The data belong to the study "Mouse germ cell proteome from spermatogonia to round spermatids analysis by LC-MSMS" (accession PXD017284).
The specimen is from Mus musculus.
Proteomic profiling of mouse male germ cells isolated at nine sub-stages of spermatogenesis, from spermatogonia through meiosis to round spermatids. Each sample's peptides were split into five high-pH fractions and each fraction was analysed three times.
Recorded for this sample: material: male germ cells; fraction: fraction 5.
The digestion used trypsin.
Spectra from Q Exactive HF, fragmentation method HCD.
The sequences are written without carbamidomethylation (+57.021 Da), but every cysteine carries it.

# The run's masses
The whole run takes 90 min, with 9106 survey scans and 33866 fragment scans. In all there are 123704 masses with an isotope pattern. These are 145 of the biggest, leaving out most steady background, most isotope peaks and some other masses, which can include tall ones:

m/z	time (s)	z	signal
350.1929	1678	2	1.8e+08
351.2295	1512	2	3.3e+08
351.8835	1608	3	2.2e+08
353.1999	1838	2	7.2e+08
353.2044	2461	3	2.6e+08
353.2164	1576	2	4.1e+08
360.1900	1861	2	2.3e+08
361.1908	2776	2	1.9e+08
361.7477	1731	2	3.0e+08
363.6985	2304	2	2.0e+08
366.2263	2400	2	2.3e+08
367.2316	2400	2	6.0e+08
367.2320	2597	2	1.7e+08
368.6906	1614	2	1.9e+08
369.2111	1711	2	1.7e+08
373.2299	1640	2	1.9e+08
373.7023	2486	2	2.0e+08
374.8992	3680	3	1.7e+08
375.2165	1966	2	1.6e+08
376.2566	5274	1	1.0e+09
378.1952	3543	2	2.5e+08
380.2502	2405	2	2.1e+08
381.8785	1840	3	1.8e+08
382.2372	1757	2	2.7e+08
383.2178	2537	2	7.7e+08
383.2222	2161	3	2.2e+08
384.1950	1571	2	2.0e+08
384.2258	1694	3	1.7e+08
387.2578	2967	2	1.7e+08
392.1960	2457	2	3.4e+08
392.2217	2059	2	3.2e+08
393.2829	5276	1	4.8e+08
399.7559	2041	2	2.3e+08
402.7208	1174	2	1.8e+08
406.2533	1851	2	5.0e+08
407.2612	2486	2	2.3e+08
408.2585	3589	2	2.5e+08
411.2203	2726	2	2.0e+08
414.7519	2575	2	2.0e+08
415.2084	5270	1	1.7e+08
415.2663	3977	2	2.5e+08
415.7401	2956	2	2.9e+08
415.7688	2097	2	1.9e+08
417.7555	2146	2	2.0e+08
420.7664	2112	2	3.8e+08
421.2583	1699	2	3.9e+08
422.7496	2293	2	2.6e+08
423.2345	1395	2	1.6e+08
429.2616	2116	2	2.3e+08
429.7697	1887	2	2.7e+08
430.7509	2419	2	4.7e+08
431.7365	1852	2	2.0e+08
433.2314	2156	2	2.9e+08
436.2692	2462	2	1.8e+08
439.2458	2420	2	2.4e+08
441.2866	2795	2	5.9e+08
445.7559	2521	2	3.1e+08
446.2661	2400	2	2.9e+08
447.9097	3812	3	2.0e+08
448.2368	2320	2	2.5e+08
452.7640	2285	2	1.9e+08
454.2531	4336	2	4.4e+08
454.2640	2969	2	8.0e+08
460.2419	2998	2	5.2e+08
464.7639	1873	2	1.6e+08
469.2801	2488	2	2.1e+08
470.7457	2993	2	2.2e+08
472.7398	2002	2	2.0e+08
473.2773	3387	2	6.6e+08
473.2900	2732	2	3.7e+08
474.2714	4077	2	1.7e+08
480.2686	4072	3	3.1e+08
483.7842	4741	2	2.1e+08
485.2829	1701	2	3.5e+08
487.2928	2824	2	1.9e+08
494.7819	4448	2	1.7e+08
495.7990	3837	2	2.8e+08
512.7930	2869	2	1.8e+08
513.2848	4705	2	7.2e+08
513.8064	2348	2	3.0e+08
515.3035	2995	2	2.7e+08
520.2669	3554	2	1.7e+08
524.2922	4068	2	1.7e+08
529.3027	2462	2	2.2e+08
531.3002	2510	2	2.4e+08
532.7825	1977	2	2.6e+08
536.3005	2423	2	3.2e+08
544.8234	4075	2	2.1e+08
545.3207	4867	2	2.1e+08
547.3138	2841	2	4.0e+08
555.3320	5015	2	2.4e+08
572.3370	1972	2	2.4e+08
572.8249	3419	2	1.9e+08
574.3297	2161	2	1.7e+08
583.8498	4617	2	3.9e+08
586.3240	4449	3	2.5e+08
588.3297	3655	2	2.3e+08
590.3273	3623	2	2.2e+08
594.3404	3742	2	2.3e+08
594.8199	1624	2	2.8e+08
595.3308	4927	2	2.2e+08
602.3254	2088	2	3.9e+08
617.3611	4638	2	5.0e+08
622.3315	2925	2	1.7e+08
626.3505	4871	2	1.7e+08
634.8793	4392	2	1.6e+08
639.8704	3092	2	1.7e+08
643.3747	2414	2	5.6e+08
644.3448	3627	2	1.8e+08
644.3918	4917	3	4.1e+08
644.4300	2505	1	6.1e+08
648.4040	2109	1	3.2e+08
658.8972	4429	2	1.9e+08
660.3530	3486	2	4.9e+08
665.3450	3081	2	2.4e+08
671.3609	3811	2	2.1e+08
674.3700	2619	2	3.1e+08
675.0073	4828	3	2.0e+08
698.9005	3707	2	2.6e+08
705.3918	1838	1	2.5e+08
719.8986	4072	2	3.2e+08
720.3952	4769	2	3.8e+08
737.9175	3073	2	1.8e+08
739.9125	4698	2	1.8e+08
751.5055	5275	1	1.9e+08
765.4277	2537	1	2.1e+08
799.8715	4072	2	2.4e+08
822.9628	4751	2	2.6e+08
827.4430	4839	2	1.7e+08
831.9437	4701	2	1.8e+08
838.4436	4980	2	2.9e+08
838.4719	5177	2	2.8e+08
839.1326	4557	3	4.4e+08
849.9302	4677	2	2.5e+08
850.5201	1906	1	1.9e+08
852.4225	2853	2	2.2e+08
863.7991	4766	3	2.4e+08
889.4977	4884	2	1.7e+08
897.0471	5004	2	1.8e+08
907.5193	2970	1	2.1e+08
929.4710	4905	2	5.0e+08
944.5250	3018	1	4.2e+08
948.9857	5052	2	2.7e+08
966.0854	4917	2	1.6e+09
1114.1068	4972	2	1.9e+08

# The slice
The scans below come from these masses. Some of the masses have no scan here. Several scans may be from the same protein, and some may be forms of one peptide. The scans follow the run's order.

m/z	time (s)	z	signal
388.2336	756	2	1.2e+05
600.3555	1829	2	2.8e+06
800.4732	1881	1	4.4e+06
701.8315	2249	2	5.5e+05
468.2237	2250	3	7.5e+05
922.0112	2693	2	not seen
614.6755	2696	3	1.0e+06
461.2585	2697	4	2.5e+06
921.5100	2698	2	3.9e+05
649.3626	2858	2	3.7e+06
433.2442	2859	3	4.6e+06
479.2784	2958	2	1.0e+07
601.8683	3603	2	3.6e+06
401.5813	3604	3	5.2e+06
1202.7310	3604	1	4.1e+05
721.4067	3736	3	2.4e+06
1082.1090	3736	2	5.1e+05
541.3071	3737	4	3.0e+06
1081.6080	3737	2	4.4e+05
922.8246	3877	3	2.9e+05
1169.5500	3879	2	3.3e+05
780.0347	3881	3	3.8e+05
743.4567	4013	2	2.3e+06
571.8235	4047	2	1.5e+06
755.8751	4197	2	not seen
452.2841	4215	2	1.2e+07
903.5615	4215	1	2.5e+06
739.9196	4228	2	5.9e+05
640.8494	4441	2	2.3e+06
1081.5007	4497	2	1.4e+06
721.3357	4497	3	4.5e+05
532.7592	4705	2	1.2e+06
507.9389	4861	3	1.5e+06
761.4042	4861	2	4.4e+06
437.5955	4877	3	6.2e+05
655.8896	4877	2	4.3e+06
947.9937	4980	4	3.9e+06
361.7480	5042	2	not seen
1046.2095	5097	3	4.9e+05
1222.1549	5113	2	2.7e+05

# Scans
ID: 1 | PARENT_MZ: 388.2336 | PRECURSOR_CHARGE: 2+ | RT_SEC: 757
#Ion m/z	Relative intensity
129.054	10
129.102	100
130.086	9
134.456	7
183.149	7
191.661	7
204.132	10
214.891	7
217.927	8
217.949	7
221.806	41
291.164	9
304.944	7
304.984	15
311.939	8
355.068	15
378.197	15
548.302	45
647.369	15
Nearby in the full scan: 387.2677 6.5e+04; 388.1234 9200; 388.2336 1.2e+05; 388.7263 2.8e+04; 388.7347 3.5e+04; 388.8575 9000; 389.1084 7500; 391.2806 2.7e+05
Peak annotations: 204.132 y2 | 291.164 y3 | 378.197 y4 | 548.302 y6 | 647.369 y7 | 129.102 y1-H2O | 130.086 y1-NH3
Putative peptide: KVGISSGK (secure)
Protein: CCA tRNA nucleotidyltransferase 1, mitochondrial (Trnt1, Q8K1J6)

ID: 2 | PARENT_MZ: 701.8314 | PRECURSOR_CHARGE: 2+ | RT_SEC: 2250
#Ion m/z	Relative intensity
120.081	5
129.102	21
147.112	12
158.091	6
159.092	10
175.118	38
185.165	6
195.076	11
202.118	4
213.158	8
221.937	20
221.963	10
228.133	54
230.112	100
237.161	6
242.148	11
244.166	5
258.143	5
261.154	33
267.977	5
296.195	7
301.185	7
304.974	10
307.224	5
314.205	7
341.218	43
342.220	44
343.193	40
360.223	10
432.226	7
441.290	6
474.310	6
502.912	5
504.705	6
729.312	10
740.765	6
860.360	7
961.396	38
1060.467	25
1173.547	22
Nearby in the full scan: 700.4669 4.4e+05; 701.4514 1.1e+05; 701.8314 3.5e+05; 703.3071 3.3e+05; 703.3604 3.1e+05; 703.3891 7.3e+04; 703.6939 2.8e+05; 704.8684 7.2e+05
Peak annotations: 147.112 y1 | 244.166 y2 | 301.185 y3 | 432.226 y4 | 729.312 y6 | 860.360 y7 | 961.396 y8 | 1060.467 y9 | 1173.547 y10 | 230.112 b2 | 343.193 b3 | 129.102 y1-H2O | 202.118 a2 | 185.165 int. LV-CO | 213.158 int. LV | 242.148 int. QL | 296.195 int. LVT-H2O | 314.205 int. LVT | 341.218 int. QLV
Putative peptide: TQLVTMCHMGPK (secure)
Protein: Transcription elongation factor SPT6 (Supt6h, Q62383)

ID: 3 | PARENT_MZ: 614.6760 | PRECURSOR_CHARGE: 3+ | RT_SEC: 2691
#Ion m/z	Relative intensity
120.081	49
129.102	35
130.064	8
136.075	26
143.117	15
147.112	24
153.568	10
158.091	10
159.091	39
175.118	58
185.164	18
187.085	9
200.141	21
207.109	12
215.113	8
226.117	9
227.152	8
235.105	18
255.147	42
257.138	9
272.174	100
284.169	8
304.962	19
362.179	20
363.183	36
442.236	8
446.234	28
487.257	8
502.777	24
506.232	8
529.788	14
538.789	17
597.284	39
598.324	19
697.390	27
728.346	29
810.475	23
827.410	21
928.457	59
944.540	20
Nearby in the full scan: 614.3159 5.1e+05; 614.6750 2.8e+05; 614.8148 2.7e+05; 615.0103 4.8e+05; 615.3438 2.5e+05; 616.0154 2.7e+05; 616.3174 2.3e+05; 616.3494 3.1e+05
Peak annotations: 147.112 y1 | 442.236 y4 | 598.324 y6 | 697.390 y7 | 810.475 y8 | 506.232 b4 | 129.102 y1-H2O | 120.081 imm F
Putative peptide: RFSDKDGLLIVGVHSAK (probable)
Protein: NHL repeat-containing protein 2 (Nhlrc2, Q8BZW8)

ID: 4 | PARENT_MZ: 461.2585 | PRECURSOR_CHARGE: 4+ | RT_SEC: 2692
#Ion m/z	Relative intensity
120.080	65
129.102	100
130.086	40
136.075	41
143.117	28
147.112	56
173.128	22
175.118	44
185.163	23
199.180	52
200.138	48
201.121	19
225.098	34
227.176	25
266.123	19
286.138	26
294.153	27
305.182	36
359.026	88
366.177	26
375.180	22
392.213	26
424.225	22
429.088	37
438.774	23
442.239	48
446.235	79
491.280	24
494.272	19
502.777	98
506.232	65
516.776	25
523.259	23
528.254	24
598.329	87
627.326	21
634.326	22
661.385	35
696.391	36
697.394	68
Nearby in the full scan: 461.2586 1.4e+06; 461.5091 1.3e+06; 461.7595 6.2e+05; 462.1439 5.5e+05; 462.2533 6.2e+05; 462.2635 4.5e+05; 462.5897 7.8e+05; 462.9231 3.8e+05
The same neutral mass as scan 3, at another charge and at about the same time. The peaks in common include scan 3's b4, y1, y4, y6 and y7.
Peak annotations: 147.112 y1 | 305.182 y3 | 442.239 y4 | 598.329 y6 | 697.394 y7 | 506.232 b4 | 634.326 b5 | 375.180 b6 2+ | 516.776 b9 2+ | 129.102 y1-H2O | 130.086 y1-NH3 | 200.138 y2-H2O | 201.121 y2-NH3 | 424.225 y4-H2O | 366.177 b6-H2O 2+ | 286.138 int. DGL | 294.153 int. GVH | 120.080 imm F
Putative peptide: RFSDKDGLLIVGVHSAK (secure)
Protein: NHL repeat-containing protein 2 (Nhlrc2, Q8BZW8)

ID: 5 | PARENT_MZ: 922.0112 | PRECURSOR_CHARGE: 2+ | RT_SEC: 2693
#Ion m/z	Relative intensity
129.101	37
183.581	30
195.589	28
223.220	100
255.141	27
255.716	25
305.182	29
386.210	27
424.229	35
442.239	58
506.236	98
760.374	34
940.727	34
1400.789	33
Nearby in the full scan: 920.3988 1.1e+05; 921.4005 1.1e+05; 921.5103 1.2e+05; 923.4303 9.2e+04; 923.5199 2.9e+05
Peak annotations: 305.182 y3 | 442.239 y4 | 506.236 b4 | 1400.789 b13 | 129.101 y1-H2O | 424.229 y4-H2O
Putative peptide: RFSDKDGLLIVGVHSAK selected as M+1 (uncertain)
Protein: NHL repeat-containing protein 2 (Nhlrc2, Q8BZW8), if the peptide is right

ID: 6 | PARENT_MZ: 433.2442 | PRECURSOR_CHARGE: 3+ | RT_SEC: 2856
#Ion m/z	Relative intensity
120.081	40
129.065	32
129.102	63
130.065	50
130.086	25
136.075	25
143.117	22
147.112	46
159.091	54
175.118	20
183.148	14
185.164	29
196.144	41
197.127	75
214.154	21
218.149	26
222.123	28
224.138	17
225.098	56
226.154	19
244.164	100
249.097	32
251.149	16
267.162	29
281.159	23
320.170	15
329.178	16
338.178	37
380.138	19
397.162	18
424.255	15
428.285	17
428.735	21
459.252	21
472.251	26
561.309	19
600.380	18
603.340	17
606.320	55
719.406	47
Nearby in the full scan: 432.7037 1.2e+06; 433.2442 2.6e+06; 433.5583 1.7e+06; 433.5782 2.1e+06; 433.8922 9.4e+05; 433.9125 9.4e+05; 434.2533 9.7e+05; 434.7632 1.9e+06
Peak annotations: 147.112 y1 | 244.164 y2 | 459.252 y4 | 606.320 y5 | 719.406 y6 | 428.735 y7 2+ | 472.251 y8 2+ | 129.102 y1-H2O | 130.086 y1-NH3 | 226.154 y2-H2O | 224.138 b2-H2O | 424.255 b4-H2O | 561.309 b5-H2O | 281.159 b5-H2O 2+ | 214.154 a2 | 320.170 int. ISH-H2O | 338.178 int. ISH | 120.081 imm F
Putative peptide: QIISHLFSQPK (secure)
Protein: Nuclear pore complex protein Nup160 (Nup160, Q9Z0W3)

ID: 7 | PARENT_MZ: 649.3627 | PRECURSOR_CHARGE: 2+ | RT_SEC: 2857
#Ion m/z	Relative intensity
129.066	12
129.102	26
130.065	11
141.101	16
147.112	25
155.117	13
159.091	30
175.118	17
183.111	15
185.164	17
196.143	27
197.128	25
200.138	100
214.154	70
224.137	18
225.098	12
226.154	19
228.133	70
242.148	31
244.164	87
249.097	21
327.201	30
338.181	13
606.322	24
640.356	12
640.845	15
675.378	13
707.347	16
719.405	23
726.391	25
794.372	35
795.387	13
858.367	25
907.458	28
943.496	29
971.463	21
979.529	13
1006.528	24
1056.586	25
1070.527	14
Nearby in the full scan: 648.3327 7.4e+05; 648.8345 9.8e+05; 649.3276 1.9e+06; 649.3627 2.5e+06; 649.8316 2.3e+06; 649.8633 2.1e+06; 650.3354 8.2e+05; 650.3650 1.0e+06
Same neutral mass as scan 6, in a different charge state and at about the same time. Recurring here: scan 6's y1, y2, y5 and y6.
Peak annotations: 147.112 y1 | 244.164 y2 | 606.322 y5 | 719.405 y6 | 943.496 y8 | 1056.586 y9 | 242.148 b2 | 129.102 y1-H2O | 226.154 y2-H2O | 224.137 b2-H2O | 675.378 b6-NH3 | 214.154 a2 | 640.356 precursor-H2O 2+ | 640.845 precursor-NH3 2+ | 338.181 int. ISH
Putative peptide: QIISHLFSQPK (secure)
Protein: Nuclear pore complex protein Nup160 (Nup160, Q9Z0W3)

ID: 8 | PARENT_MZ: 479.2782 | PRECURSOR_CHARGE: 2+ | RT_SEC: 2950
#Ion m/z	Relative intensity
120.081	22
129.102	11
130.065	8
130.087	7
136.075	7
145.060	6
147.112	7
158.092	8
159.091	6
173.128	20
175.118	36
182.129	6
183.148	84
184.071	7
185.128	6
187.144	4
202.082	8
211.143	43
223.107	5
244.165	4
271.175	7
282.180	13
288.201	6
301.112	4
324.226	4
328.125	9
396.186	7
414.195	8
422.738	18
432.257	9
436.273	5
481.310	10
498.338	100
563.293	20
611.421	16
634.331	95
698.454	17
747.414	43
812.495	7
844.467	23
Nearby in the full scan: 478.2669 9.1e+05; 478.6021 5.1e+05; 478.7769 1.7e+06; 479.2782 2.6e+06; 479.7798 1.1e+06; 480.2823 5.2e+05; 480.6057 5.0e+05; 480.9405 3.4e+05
Peak annotations: 175.118 y1 | 288.201 y2 | 432.257 y4 | 563.293 y5 | 634.331 y6 | 747.414 y7 | 844.467 y8 | 422.738 y8 2+ | 211.143 b2 | 324.226 b3 | 158.092 y1-NH3 | 271.175 y2-NH3 | 183.148 a2 | 145.060 int. SG | 185.128 int. IA | 282.180 int. PIA
Putative peptide: IPIAMSGIR (secure)
Protein: Stalled ribosome sensor GCN1 (Gcn1, E9PVA8)

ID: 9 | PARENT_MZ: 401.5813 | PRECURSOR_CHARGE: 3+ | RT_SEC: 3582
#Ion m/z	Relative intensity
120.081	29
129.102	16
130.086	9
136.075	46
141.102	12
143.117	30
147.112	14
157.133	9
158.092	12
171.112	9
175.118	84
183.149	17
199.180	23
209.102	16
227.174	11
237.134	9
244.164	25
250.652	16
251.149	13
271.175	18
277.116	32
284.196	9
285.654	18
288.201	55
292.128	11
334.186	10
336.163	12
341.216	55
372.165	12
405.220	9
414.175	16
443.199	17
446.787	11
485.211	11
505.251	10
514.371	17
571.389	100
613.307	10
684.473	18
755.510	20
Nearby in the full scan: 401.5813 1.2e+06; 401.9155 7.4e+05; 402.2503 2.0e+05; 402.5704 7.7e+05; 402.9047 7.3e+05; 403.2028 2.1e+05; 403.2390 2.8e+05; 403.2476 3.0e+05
Peak annotations: 175.118 y1 | 288.201 y2 | 514.371 y4 | 571.389 y5 | 684.473 y6 | 755.510 y7 | 446.787 y8 2+ | 158.092 y1-NH3 | 271.175 y2-NH3 | 284.196 int. IGL | 334.186 int. PVH | 405.220 int. PVHA
Putative peptide: NPVHAIGLLIR (secure)
Protein: Nuclear pore complex protein Nup160 (Nup160, Q9Z0W3)

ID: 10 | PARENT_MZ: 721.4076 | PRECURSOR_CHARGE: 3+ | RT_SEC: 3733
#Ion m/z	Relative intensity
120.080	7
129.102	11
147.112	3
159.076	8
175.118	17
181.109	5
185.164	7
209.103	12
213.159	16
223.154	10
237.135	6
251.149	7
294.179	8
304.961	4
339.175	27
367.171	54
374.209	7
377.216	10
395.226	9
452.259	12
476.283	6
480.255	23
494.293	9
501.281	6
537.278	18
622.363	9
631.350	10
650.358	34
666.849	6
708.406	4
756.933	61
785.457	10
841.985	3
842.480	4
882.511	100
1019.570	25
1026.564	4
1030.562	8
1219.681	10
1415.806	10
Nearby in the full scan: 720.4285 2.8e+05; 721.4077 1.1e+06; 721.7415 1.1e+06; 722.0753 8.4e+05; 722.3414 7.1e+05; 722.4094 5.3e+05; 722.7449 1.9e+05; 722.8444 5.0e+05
Peak annotations: 175.118 y1 | 785.457 y7 | 882.511 y8 | 1019.570 y9 | 1219.681 y11 | 1415.806 y13 | 708.406 y13 2+ | 756.933 y14 2+ | 841.985 y16 2+ | 159.076 b2 | 367.171 b4 | 480.255 b5 | 537.278 b6 | 650.358 b7 | 374.209 b8 2+ | 1026.564 b11-H2O | 339.175 a4 | 452.259 a5 | 622.363 a7 | 181.109 int. AH-CO | 209.103 int. AH | 223.154 int. HI-CO | 237.135 int. VH | 251.149 int. HI | 294.179 int. PPV | 395.226 int. PPVT | 494.293 int. PPVTV | 631.350 int. PPVTVH | 842.480 y16 2+ 13C
Putative peptide: SAAHIGLPPVTVHPGQALQLR (secure)
Protein: NHL repeat-containing protein 2 (Nhlrc2, Q8BZW8)

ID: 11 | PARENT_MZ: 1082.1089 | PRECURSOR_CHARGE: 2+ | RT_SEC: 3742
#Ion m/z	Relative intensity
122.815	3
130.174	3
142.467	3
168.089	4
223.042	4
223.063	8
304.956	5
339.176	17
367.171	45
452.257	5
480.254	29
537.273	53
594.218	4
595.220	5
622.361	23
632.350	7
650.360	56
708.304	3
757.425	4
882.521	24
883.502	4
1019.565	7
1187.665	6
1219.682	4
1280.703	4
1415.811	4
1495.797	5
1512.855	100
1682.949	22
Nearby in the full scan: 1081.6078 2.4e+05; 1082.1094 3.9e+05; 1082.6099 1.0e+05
Peak annotations: 882.521 y8 | 1019.565 y9 | 1219.682 y11 | 1415.811 y13 | 1512.855 y14 | 1682.949 y16 | 367.171 b4 | 480.254 b5 | 537.273 b6 | 650.360 b7 | 1280.703 b13 | 632.350 b7-H2O | 339.176 a4 | 452.257 a5 | 622.361 a7
Putative peptide: SAAHIGLPPVTVHPGQALQLR selected as M+1 (probable)
Protein: NHL repeat-containing protein 2 (Nhlrc2, Q8BZW8)

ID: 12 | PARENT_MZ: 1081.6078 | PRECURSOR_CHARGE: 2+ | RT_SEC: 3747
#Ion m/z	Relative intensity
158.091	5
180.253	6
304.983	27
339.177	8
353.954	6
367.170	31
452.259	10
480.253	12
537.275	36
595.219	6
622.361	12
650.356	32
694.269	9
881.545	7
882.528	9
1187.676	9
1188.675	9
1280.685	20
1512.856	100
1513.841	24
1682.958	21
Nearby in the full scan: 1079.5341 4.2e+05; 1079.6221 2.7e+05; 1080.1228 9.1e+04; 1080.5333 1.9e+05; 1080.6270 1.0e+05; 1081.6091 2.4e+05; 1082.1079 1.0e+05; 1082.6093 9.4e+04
The same neutral mass as scan 10, at another charge and at about the same time. Shared peaks include that scan's b4, b5, b6 and b7.
Peak annotations: 1512.856 y14 | 1682.958 y16 | 367.170 b4 | 480.253 b5 | 537.275 b6 | 650.356 b7 | 158.091 y1-NH3 | 339.177 a4 | 452.259 a5 | 622.361 a7
Putative peptide: SAAHIGLPPVTVHPGQALQLR (probable)
Protein: NHL repeat-containing protein 2 (Nhlrc2, Q8BZW8)

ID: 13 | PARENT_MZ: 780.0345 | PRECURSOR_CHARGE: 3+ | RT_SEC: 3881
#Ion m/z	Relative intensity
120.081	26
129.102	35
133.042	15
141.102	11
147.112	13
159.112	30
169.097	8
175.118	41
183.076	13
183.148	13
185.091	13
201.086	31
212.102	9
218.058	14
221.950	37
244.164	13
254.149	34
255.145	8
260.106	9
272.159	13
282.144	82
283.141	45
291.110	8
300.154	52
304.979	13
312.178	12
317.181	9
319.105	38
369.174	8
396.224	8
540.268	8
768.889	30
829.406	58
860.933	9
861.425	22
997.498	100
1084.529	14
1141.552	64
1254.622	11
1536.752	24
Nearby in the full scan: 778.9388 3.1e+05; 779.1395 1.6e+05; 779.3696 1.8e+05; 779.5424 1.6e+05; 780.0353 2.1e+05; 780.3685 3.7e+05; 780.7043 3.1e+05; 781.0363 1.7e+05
Peak annotations: 175.118 y1 | 312.178 y2 | 829.406 y6 | 997.498 y8 | 1084.529 y9 | 1141.552 y10 | 1254.622 y11 | 1536.752 y15 | 768.889 y15 2+ | 860.933 y17 2+ | 201.086 b2 | 300.154 b3 | 183.076 b2-H2O | 282.144 b3-H2O | 272.159 a3 | 141.102 int. PA-CO | 169.097 int. PA | 185.091 int. PS | 212.102 int. PGG | 218.058 int. CG | 260.106 int. VC | 283.141 int. PGGA | 319.105 int. CGT | 396.224 int. PGGAL | 133.042 imm C(cam)
Putative peptide: [Acetyl]-ASVCGTPSPGGALGSPAPAWYHR (secure)
Protein: Phosphatidylinositol 3,4,5-trisphosphate 5-phosphatase 2 (Inppl1, Q6P549)

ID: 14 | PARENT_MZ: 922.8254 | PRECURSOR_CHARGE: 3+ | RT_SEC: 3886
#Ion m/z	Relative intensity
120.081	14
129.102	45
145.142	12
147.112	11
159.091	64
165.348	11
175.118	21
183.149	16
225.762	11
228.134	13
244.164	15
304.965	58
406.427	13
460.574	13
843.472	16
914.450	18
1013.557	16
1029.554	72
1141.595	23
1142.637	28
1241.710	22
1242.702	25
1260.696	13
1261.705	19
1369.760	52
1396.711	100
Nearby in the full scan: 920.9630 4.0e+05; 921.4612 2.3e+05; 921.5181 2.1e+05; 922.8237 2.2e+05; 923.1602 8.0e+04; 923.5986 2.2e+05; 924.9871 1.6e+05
Peak annotations: 147.112 y1 | 244.164 y2 | 1013.557 y10 | 1141.595 y12 | 1396.711 y15 | 843.472 b7 | 1029.554 b8 | 1142.637 b9 | 1241.710 b10 | 1369.760 b11 | 129.102 y1-H2O | 228.134 int. VQ | 159.091 imm W | 1242.702 b10 13C
Putative peptide: LIRPEYAWIVQPASGAVSDRPGASPK selected as M+1 (probable)
Protein: Nuclear pore complex protein Nup160 (Nup160, Q9Z0W3)

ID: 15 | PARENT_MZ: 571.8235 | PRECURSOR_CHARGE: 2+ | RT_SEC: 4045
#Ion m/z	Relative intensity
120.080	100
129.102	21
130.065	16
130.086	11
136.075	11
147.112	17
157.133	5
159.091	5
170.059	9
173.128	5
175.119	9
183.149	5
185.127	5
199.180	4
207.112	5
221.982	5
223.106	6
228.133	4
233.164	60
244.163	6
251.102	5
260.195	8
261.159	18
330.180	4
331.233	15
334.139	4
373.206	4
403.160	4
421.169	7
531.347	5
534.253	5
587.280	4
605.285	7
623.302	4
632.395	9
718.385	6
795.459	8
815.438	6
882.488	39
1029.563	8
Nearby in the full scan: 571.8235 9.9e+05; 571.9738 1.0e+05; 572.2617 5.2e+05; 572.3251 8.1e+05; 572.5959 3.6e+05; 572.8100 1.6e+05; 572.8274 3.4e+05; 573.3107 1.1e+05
Peak annotations: 147.112 y1 | 260.195 y2 | 331.233 y3 | 531.347 y5 | 632.395 y6 | 795.459 y7 | 882.488 y8 | 1029.563 y9 | 261.159 b2 | 129.102 y1-H2O | 130.086 y1-NH3 | 330.180 b3-H2O | 233.164 a2 | 157.133 int. IA-CO | 185.127 int. IA | 223.106 int. SY-CO | 251.102 int. SY | 373.206 int. TSIA | 120.080 imm F | 136.075 imm Y
Putative peptide: LFSYTSIALK (secure)
Protein: NHL repeat-containing protein 2 (Nhlrc2, Q8BZW8)

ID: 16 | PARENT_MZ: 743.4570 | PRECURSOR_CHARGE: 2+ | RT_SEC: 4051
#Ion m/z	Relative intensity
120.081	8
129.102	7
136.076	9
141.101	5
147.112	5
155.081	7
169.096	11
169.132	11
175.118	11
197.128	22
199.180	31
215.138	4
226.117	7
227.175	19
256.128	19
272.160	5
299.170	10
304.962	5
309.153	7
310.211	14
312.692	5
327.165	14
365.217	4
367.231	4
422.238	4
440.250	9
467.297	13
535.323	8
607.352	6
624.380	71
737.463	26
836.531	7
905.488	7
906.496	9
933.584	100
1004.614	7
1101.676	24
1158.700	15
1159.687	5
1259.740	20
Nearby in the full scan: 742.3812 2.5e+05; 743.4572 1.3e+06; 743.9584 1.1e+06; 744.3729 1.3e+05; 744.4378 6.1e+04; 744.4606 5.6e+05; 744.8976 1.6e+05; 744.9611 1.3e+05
Peak annotations: 175.118 y1 | 624.380 y6 | 737.463 y7 | 836.531 y8 | 933.584 y9 | 467.297 y9 2+ | 1004.614 y10 | 1101.676 y11 | 1158.700 y12 | 1259.740 y13 | 227.175 b2 | 607.352 y6-NH3 | 310.211 b3-H2O | 367.231 b4-H2O | 535.323 b6-H2O | 199.180 a2 | 141.101 int. PA-CO | 155.081 int. GP | 169.096 int. PA | 169.132 int. PV-CO | 197.128 int. PV | 215.138 int. IT | 226.117 int. GPA | 256.128 int. TGP | 272.160 int. ITG | 327.165 int. TGPA | 365.217 int. PAPV
Putative peptide: IITGPAPVLPPAALR (secure)
Protein: KH domain-containing RNA-binding protein QKI (Qki, Q9QYS9)

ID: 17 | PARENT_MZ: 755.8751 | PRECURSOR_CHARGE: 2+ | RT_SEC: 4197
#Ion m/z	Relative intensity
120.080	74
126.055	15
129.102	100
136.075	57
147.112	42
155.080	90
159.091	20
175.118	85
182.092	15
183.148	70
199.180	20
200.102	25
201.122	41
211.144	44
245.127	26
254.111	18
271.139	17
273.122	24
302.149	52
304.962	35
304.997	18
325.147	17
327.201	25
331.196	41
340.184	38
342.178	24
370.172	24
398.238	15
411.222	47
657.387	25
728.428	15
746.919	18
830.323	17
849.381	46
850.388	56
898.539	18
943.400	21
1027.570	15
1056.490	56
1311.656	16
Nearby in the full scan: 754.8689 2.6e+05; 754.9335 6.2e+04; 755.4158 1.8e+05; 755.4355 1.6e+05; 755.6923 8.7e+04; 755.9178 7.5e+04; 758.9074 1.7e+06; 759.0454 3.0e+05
Peak annotations: 175.118 y1 | 830.323 y6 | 943.400 y7 | 1056.490 y8 | 1311.656 y11 | 200.102 b2 | 271.139 b3 | 342.178 b4 | 245.127 y2-NH3 | 182.092 b2-H2O | 254.111 b3-NH3 | 325.147 b4-NH3 | 327.201 int. AAAI | 136.075 imm Y
Putative peptide: QAAAIILNMYCSR (secure)
Protein: Stalled ribosome sensor GCN1 (Gcn1, E9PVA8)

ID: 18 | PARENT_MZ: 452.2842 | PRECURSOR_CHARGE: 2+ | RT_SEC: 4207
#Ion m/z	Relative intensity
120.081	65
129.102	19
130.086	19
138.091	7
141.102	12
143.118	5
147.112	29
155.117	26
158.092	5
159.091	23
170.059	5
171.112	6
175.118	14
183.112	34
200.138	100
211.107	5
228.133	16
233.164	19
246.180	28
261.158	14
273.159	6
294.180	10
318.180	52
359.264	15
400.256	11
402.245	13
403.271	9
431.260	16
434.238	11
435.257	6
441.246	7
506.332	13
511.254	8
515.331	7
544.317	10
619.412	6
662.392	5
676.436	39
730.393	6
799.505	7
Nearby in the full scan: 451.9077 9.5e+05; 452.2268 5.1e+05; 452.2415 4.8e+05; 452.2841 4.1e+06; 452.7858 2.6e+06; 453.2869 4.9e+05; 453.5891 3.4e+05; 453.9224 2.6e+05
Peak annotations: 147.112 y1 | 246.180 y2 | 359.264 y3 | 506.332 y4 | 619.412 y5 | 676.436 y6 | 228.133 b2 | 129.102 y1-H2O | 130.086 y1-NH3 | 211.107 b2-NH3 | 200.138 a2 | 143.118 int. LG-CO | 171.112 int. LG | 233.164 int. LF-CO | 261.158 int. LF | 318.180 int. GLF | 431.260 int. LGLF | 120.081 imm F
Putative peptide: NLGLFIVK (secure)
Protein: CCA tRNA nucleotidyltransferase 1, mitochondrial (Trnt1, Q8K1J6)

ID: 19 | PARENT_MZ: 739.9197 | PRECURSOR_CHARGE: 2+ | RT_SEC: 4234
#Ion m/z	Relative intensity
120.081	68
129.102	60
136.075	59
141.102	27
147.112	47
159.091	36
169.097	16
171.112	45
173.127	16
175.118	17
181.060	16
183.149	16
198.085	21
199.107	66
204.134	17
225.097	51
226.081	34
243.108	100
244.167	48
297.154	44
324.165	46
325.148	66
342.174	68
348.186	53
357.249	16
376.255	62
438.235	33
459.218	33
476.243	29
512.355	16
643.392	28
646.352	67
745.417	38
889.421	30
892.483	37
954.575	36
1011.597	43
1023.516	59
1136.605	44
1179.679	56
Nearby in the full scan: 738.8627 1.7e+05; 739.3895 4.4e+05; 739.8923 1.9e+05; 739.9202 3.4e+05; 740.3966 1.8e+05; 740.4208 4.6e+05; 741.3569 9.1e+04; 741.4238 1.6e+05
Peak annotations: no ion series assigned
Putative peptide: unknown

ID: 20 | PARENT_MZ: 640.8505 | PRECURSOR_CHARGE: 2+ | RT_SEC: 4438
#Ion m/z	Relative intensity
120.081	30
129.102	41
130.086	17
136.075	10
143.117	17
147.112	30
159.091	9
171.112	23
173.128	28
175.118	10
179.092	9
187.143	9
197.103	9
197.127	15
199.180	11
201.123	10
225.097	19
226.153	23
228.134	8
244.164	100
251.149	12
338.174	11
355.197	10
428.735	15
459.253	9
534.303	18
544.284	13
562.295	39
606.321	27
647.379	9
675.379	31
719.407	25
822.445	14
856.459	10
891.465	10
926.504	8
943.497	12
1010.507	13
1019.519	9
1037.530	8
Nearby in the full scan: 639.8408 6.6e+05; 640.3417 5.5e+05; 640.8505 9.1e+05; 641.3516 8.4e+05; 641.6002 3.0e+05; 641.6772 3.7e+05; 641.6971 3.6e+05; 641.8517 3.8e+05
Relative to scan 6, this peptide measures about 17.02 Da lighter. Shared peaks include scan 6's y1, y2, y4, y5, y6 and y7 2+.
Peak annotations: 147.112 y1 | 244.164 y2 | 459.253 y4 | 606.321 y5 | 719.407 y6 | 856.459 y7 | 428.735 y7 2+ | 943.497 y8 | 562.295 b5 | 675.379 b6 | 822.445 b7 | 1037.530 b9 | 129.102 y1-H2O | 130.086 y1-NH3 | 226.153 y2-H2O | 355.197 y3-NH3 | 544.284 b5-H2O | 891.465 b8-H2O | 1019.519 b9-H2O | 197.127 a2 | 534.303 a5 | 647.379 a6 | 173.128 int. IS-CO | 197.103 int. SH-CO | 201.123 int. IS | 225.097 int. SH | 251.149 int. HL | 120.081 imm F
Putative peptide: [Gln->pyro-Glu]-QIISHLFSQPK (secure)
Protein: Nuclear pore complex protein Nup160 (Nup160, Q9Z0W3)

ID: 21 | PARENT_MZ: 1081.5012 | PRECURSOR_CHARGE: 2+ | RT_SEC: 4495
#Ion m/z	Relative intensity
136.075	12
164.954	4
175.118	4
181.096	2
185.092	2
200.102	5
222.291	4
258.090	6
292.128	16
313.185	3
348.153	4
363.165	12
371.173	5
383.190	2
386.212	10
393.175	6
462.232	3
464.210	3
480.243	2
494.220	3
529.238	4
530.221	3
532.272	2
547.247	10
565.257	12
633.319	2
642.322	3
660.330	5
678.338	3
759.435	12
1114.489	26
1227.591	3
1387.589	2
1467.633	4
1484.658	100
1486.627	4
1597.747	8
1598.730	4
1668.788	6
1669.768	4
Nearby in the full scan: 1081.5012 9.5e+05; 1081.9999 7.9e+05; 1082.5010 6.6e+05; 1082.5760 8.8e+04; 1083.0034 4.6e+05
Peak annotations: 175.118 y1 | 386.212 y3 | 1114.489 y9 | 1227.591 y10 | 1387.589 y11 | 1484.658 y12 | 1597.747 y13 | 1668.788 y14 | 494.220 b4 | 565.257 b5 | 678.338 b6 | 1467.633 y12-NH3 | 185.092 b2-H2O | 348.153 b3-H2O | 547.247 b5-H2O | 660.330 b6-H2O | 200.102 int. QA | 258.090 int. PC | 292.128 int. YQ | 313.185 int. QAL | 363.165 int. YQA | 371.173 int. LPC | 393.175 int. TYQ | 464.210 int. TYQA | 136.075 imm Y
Putative peptide: TTYQALPCLPSMYSYPNR (probable)
Protein: Coatomer subunit alpha (Copa, Q8CIE6)

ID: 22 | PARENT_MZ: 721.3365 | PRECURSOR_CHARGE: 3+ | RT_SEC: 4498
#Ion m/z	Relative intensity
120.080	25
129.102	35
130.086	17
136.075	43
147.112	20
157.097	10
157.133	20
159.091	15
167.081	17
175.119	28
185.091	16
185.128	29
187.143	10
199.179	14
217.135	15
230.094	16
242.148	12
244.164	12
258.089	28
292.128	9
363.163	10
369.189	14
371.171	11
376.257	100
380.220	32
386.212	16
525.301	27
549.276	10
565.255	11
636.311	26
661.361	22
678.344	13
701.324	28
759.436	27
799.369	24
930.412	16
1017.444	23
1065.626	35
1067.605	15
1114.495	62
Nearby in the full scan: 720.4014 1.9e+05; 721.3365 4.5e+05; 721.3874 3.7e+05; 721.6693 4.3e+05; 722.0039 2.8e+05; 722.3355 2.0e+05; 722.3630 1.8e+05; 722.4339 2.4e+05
The same neutral mass as scan 21, in a different charge state and at about the same time. The peaks in common include scan 21's b5, b6, y1, y3 and y9.
Peak annotations: 175.119 y1 | 386.212 y3 | 549.276 y4 | 636.311 y5 | 799.369 y6 | 930.412 y7 | 1017.444 y8 | 1114.495 y9 | 565.255 b5 | 678.344 b6 | 369.189 y3-NH3 | 185.091 b2-H2O | 363.163 int. YQA | 371.171 int. LPC | 136.075 imm Y
Putative peptide: TTYQALPCLPSMYSYPNR (secure)
Protein: Coatomer subunit alpha (Copa, Q8CIE6)

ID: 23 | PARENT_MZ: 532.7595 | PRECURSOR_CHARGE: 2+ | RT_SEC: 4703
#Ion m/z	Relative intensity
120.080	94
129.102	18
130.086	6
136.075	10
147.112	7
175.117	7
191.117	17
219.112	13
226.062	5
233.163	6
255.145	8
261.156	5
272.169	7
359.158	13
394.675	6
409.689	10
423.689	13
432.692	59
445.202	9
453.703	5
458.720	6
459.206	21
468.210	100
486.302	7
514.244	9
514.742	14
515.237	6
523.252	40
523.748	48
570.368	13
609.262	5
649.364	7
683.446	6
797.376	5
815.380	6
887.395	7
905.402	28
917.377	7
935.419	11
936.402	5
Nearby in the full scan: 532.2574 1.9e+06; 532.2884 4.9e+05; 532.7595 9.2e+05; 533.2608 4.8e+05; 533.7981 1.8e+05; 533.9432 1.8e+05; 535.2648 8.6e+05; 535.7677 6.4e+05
Peak annotations: no ion series assigned
Putative peptide: unknown

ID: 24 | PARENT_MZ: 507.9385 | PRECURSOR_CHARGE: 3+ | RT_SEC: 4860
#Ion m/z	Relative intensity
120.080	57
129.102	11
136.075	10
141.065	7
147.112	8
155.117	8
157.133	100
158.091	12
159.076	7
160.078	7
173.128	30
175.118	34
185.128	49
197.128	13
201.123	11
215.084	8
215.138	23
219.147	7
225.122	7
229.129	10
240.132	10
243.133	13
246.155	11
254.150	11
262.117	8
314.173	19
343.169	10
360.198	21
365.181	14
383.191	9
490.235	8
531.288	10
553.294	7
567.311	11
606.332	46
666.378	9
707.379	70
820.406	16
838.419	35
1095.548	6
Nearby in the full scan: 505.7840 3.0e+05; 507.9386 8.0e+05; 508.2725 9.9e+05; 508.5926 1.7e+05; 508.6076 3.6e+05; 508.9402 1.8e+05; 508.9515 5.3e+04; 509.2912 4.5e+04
Peak annotations: 175.118 y1 | 246.155 y2 | 360.198 y3 | 606.332 y5 | 707.379 y6 | 838.419 y7 | 1095.548 y10 | 185.128 b2 | 314.173 b3 | 158.091 y1-NH3 | 229.129 y2-NH3 | 343.169 y3-NH3 | 490.235 y4-NH3 | 820.406 y7-H2O | 567.311 b6-H2O | 666.378 b7-H2O | 157.133 a2 | 141.065 int. GT-H2O | 159.076 int. GT | 173.128 int. TV-CO | 201.123 int. TV | 215.138 int. LE-CO | 225.122 int. LE-H2O | 243.133 int. LE | 262.117 int. FN | 120.080 imm F
Putative peptide: ALELGTVMTVFNAR (secure)
Protein: 1-phosphatidylinositol 4,5-bisphosphate phosphodiesterase gamma-2 (Plcg2, Q8CIH5)

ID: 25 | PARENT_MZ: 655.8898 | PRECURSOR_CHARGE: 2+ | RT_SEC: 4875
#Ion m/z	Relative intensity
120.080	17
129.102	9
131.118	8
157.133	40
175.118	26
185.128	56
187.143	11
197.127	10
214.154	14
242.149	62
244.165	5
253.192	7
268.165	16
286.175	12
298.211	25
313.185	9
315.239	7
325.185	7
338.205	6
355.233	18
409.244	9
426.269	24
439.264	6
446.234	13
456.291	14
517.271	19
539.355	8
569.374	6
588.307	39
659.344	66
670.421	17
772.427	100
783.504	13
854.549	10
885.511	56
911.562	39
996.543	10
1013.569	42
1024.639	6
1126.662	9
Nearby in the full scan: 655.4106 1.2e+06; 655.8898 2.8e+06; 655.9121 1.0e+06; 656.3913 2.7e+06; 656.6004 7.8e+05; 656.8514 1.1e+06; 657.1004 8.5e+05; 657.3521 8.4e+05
Peak annotations: 175.118 y1 | 446.234 y4 | 517.271 y5 | 588.307 y6 | 659.344 y7 | 772.427 y8 | 885.511 y9 | 1013.569 y10 | 1126.662 y11 | 185.128 b2 | 298.211 b3 | 426.269 b4 | 539.355 b5 | 996.543 y10-NH3 | 409.244 b4-NH3 | 157.133 a2 | 214.154 int. IQ-CO | 242.149 int. IQ | 355.233 int. LIQ
Putative peptide: ALIQILAAAAAER (secure)
Protein: Poly(ADP-ribose) glycohydrolase (Parg, O88622)
Likely also present: ALTLGALTLPLAR (2+, m/z 655.41): 286.175 b3 | 456.291 y4 | 569.374 y5 | 670.421 y6 | 783.504 y7 | 911.562 y9

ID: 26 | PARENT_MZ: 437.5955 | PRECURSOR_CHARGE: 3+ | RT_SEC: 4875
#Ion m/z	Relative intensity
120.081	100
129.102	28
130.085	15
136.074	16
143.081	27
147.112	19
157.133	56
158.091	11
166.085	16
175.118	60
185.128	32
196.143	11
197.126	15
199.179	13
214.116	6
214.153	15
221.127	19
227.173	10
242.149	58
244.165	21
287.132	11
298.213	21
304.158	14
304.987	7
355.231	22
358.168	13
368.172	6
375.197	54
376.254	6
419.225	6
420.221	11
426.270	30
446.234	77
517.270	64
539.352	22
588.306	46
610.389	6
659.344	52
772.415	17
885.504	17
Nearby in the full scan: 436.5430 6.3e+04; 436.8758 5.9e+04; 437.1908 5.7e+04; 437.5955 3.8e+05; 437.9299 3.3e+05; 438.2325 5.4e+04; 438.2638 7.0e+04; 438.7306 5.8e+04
Same neutral mass as scan 25, in a different charge state and at about the same time. Shared peaks include scan 25's b4, b5, y1, y4, y5, y6, y7 and y9.
Peak annotations: 175.118 y1 | 304.158 y2 | 375.197 y3 | 446.234 y4 | 517.270 y5 | 588.306 y6 | 659.344 y7 | 885.504 y9 | 185.128 b2 | 298.213 b3 | 426.270 b4 | 539.352 b5 | 158.091 y1-NH3 | 287.132 y2-NH3 | 358.168 y3-NH3 | 157.133 a2 | 143.081 int. AA | 199.179 int. LI-CO | 214.116 int. AAA | 214.153 int. IQ-CO | 227.173 int. LI | 242.149 int. IQ | 355.231 int. LIQ
Putative peptide: ALIQILAAAAAER (secure)
Protein: Poly(ADP-ribose) glycohydrolase (Parg, O88622)

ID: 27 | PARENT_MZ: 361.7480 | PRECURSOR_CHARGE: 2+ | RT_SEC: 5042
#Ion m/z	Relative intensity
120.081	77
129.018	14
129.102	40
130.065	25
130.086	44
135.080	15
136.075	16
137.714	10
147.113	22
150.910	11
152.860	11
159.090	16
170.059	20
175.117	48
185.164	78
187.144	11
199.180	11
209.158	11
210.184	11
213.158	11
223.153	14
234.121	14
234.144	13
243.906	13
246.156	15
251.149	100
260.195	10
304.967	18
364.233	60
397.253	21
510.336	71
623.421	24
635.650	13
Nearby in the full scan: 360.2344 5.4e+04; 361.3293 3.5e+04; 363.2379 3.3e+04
Peak annotations: no ion series assigned
Putative peptide: unknown

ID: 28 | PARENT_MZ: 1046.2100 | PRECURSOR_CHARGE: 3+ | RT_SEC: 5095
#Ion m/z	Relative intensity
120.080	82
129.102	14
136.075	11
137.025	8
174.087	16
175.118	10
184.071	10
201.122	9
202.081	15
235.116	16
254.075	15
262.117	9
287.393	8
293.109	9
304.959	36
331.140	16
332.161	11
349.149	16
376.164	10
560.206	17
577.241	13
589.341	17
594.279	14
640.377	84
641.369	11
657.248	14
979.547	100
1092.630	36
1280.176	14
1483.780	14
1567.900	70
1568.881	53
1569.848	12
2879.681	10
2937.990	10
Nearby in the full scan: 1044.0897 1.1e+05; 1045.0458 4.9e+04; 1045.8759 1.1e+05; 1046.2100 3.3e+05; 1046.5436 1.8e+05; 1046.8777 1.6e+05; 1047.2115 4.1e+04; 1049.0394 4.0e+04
Peak annotations: 175.118 y1 | 640.377 y6 | 979.547 y9 | 1092.630 y10 | 1567.900 y14 | 202.081 b2 | 349.149 b3 | 577.241 b5 | 184.071 b2-H2O | 331.140 b3-H2O | 560.206 b5-NH3 | 174.087 a2 | 201.122 int. SL | 235.116 int. PH | 262.117 int. FN | 332.161 int. PAY | 589.341 int. PHQLL | 120.080 imm F | 136.075 imm Y
Putative peptide: NSFNNPAYYVLEGVPHQLLPLEPPSLAR selected as M+1 (probable)
Protein: Phosphatidylinositol 3,4,5-trisphosphate 5-phosphatase 2 (Inppl1, Q6P549)

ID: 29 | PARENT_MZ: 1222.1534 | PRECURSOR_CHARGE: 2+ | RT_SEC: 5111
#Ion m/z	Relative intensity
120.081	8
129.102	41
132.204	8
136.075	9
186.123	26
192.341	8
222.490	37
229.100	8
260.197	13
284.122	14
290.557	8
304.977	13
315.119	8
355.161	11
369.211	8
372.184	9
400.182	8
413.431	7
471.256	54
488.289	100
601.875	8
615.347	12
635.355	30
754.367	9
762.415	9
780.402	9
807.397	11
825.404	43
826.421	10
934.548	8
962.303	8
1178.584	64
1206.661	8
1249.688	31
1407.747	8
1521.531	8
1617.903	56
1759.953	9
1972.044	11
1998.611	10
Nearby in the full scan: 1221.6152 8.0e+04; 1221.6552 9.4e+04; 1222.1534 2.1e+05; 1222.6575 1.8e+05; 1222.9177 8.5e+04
Peak annotations: 260.197 y2 | 488.289 y4 | 635.355 y5 | 934.548 y8 | 1249.688 y11 | 1407.747 y13 | 1617.903 y15 | 1759.953 y17 | 1972.044 y19 | 471.256 b5 | 754.367 b8 | 825.404 b9 | 807.397 b9-H2O | 129.102 a2 | 186.123 int. GK | 229.100 int. PM | 284.122 int. GEP | 355.161 int. PDAA | 369.211 int. APLS | 372.184 int. GKGE | 615.347 int. PAFSLV | 120.081 imm F
Putative peptide: VGKGEPDAAPLSAPAFSLVFPMLK selected as M+1 (probable)
Protein: Stalled ribosome sensor GCN1 (Gcn1, E9PVA8)

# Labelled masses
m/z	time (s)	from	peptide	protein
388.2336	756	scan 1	KVGISSGK	Trnt1
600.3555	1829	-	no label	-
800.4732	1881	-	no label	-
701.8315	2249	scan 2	TQLVTMCHMGPK	Supt6h
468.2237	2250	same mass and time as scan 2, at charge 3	TQLVTMCHMGPK	Supt6h
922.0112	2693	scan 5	RFSDKDGLLIVGVHSAK selected as M+1 (uncertain)	Nhlrc2, if the peptide is right
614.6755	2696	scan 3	RFSDKDGLLIVGVHSAK	Nhlrc2
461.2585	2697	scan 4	RFSDKDGLLIVGVHSAK	Nhlrc2
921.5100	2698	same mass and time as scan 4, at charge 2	RFSDKDGLLIVGVHSAK	Nhlrc2
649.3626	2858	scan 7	QIISHLFSQPK	Nup160
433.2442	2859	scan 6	QIISHLFSQPK	Nup160
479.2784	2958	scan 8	IPIAMSGIR	Gcn1
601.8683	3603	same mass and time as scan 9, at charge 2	NPVHAIGLLIR	Nup160
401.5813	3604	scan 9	NPVHAIGLLIR	Nup160
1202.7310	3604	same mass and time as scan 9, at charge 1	NPVHAIGLLIR	Nup160
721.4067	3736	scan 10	SAAHIGLPPVTVHPGQALQLR	Nhlrc2
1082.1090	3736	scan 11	SAAHIGLPPVTVHPGQALQLR selected as M+1	Nhlrc2
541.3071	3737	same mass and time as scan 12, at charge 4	SAAHIGLPPVTVHPGQALQLR	Nhlrc2
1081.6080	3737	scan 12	SAAHIGLPPVTVHPGQALQLR	Nhlrc2
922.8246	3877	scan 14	LIRPEYAWIVQPASGAVSDRPGASPK selected as M+1	Nup160
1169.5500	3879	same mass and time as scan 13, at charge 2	[Acetyl]-ASVCGTPSPGGALGSPAPAWYHR	Inppl1
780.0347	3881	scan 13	[Acetyl]-ASVCGTPSPGGALGSPAPAWYHR	Inppl1
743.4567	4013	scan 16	IITGPAPVLPPAALR	Qki
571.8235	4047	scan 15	LFSYTSIALK	Nhlrc2
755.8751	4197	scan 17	QAAAIILNMYCSR	Gcn1
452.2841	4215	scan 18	NLGLFIVK	Trnt1
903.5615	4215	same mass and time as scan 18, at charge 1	NLGLFIVK	Trnt1
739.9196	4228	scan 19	no label	-
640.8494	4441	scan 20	[Gln->pyro-Glu]-QIISHLFSQPK	Nup160
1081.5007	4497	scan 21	TTYQALPCLPSMYSYPNR	Copa
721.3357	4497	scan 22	TTYQALPCLPSMYSYPNR	Copa
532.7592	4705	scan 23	no label	-
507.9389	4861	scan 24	ALELGTVMTVFNAR	Plcg2
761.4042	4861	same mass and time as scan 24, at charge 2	ALELGTVMTVFNAR	Plcg2
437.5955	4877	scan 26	ALIQILAAAAAER	Parg
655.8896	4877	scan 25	ALIQILAAAAAER	Parg
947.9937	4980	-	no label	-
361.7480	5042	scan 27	no label	-
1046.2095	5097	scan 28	NSFNNPAYYVLEGVPHQLLPLEPPSLAR selected as M+1	Inppl1
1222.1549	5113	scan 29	VGKGEPDAAPLSAPAFSLVFPMLK selected as M+1	Gcn1

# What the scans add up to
- Scans 1 and 18: 2 peptides of CCA tRNA nucleotidyltransferase 1, mitochondrial (Trnt1, Q8K1J6). These scans cover residues 321-328 and 395-402 of its 434 residues.
- Scans 3, 4, 10, 11, 12 and 15: 3 peptides of NHL repeat-containing protein 2 (Nhlrc2, Q8BZW8). These scans cover residues 106-122, 187-196 and 596-616 of its 725 residues. Scan 5 may belong here too.
- Scans 6, 7, 9, 14 and 20: 3 peptides of Nuclear pore complex protein Nup160 (Nup160, Q9Z0W3). These scans cover residues 633-643, 800-810 and 1100-1125 of its 1402 residues.
- Scans 8, 17 and 29: 3 peptides of Stalled ribosome sensor GCN1 (Gcn1, E9PVA8). These scans cover residues 963-986, 2169-2181 and 2522-2530 of its 2671 residues.
- Scans 13 and 28: 2 peptides of Phosphatidylinositol 3,4,5-trisphosphate 5-phosphatase 2 (Inppl1, Q6P549). These scans cover residues 2-24 and 980-1007 of its 1257 residues.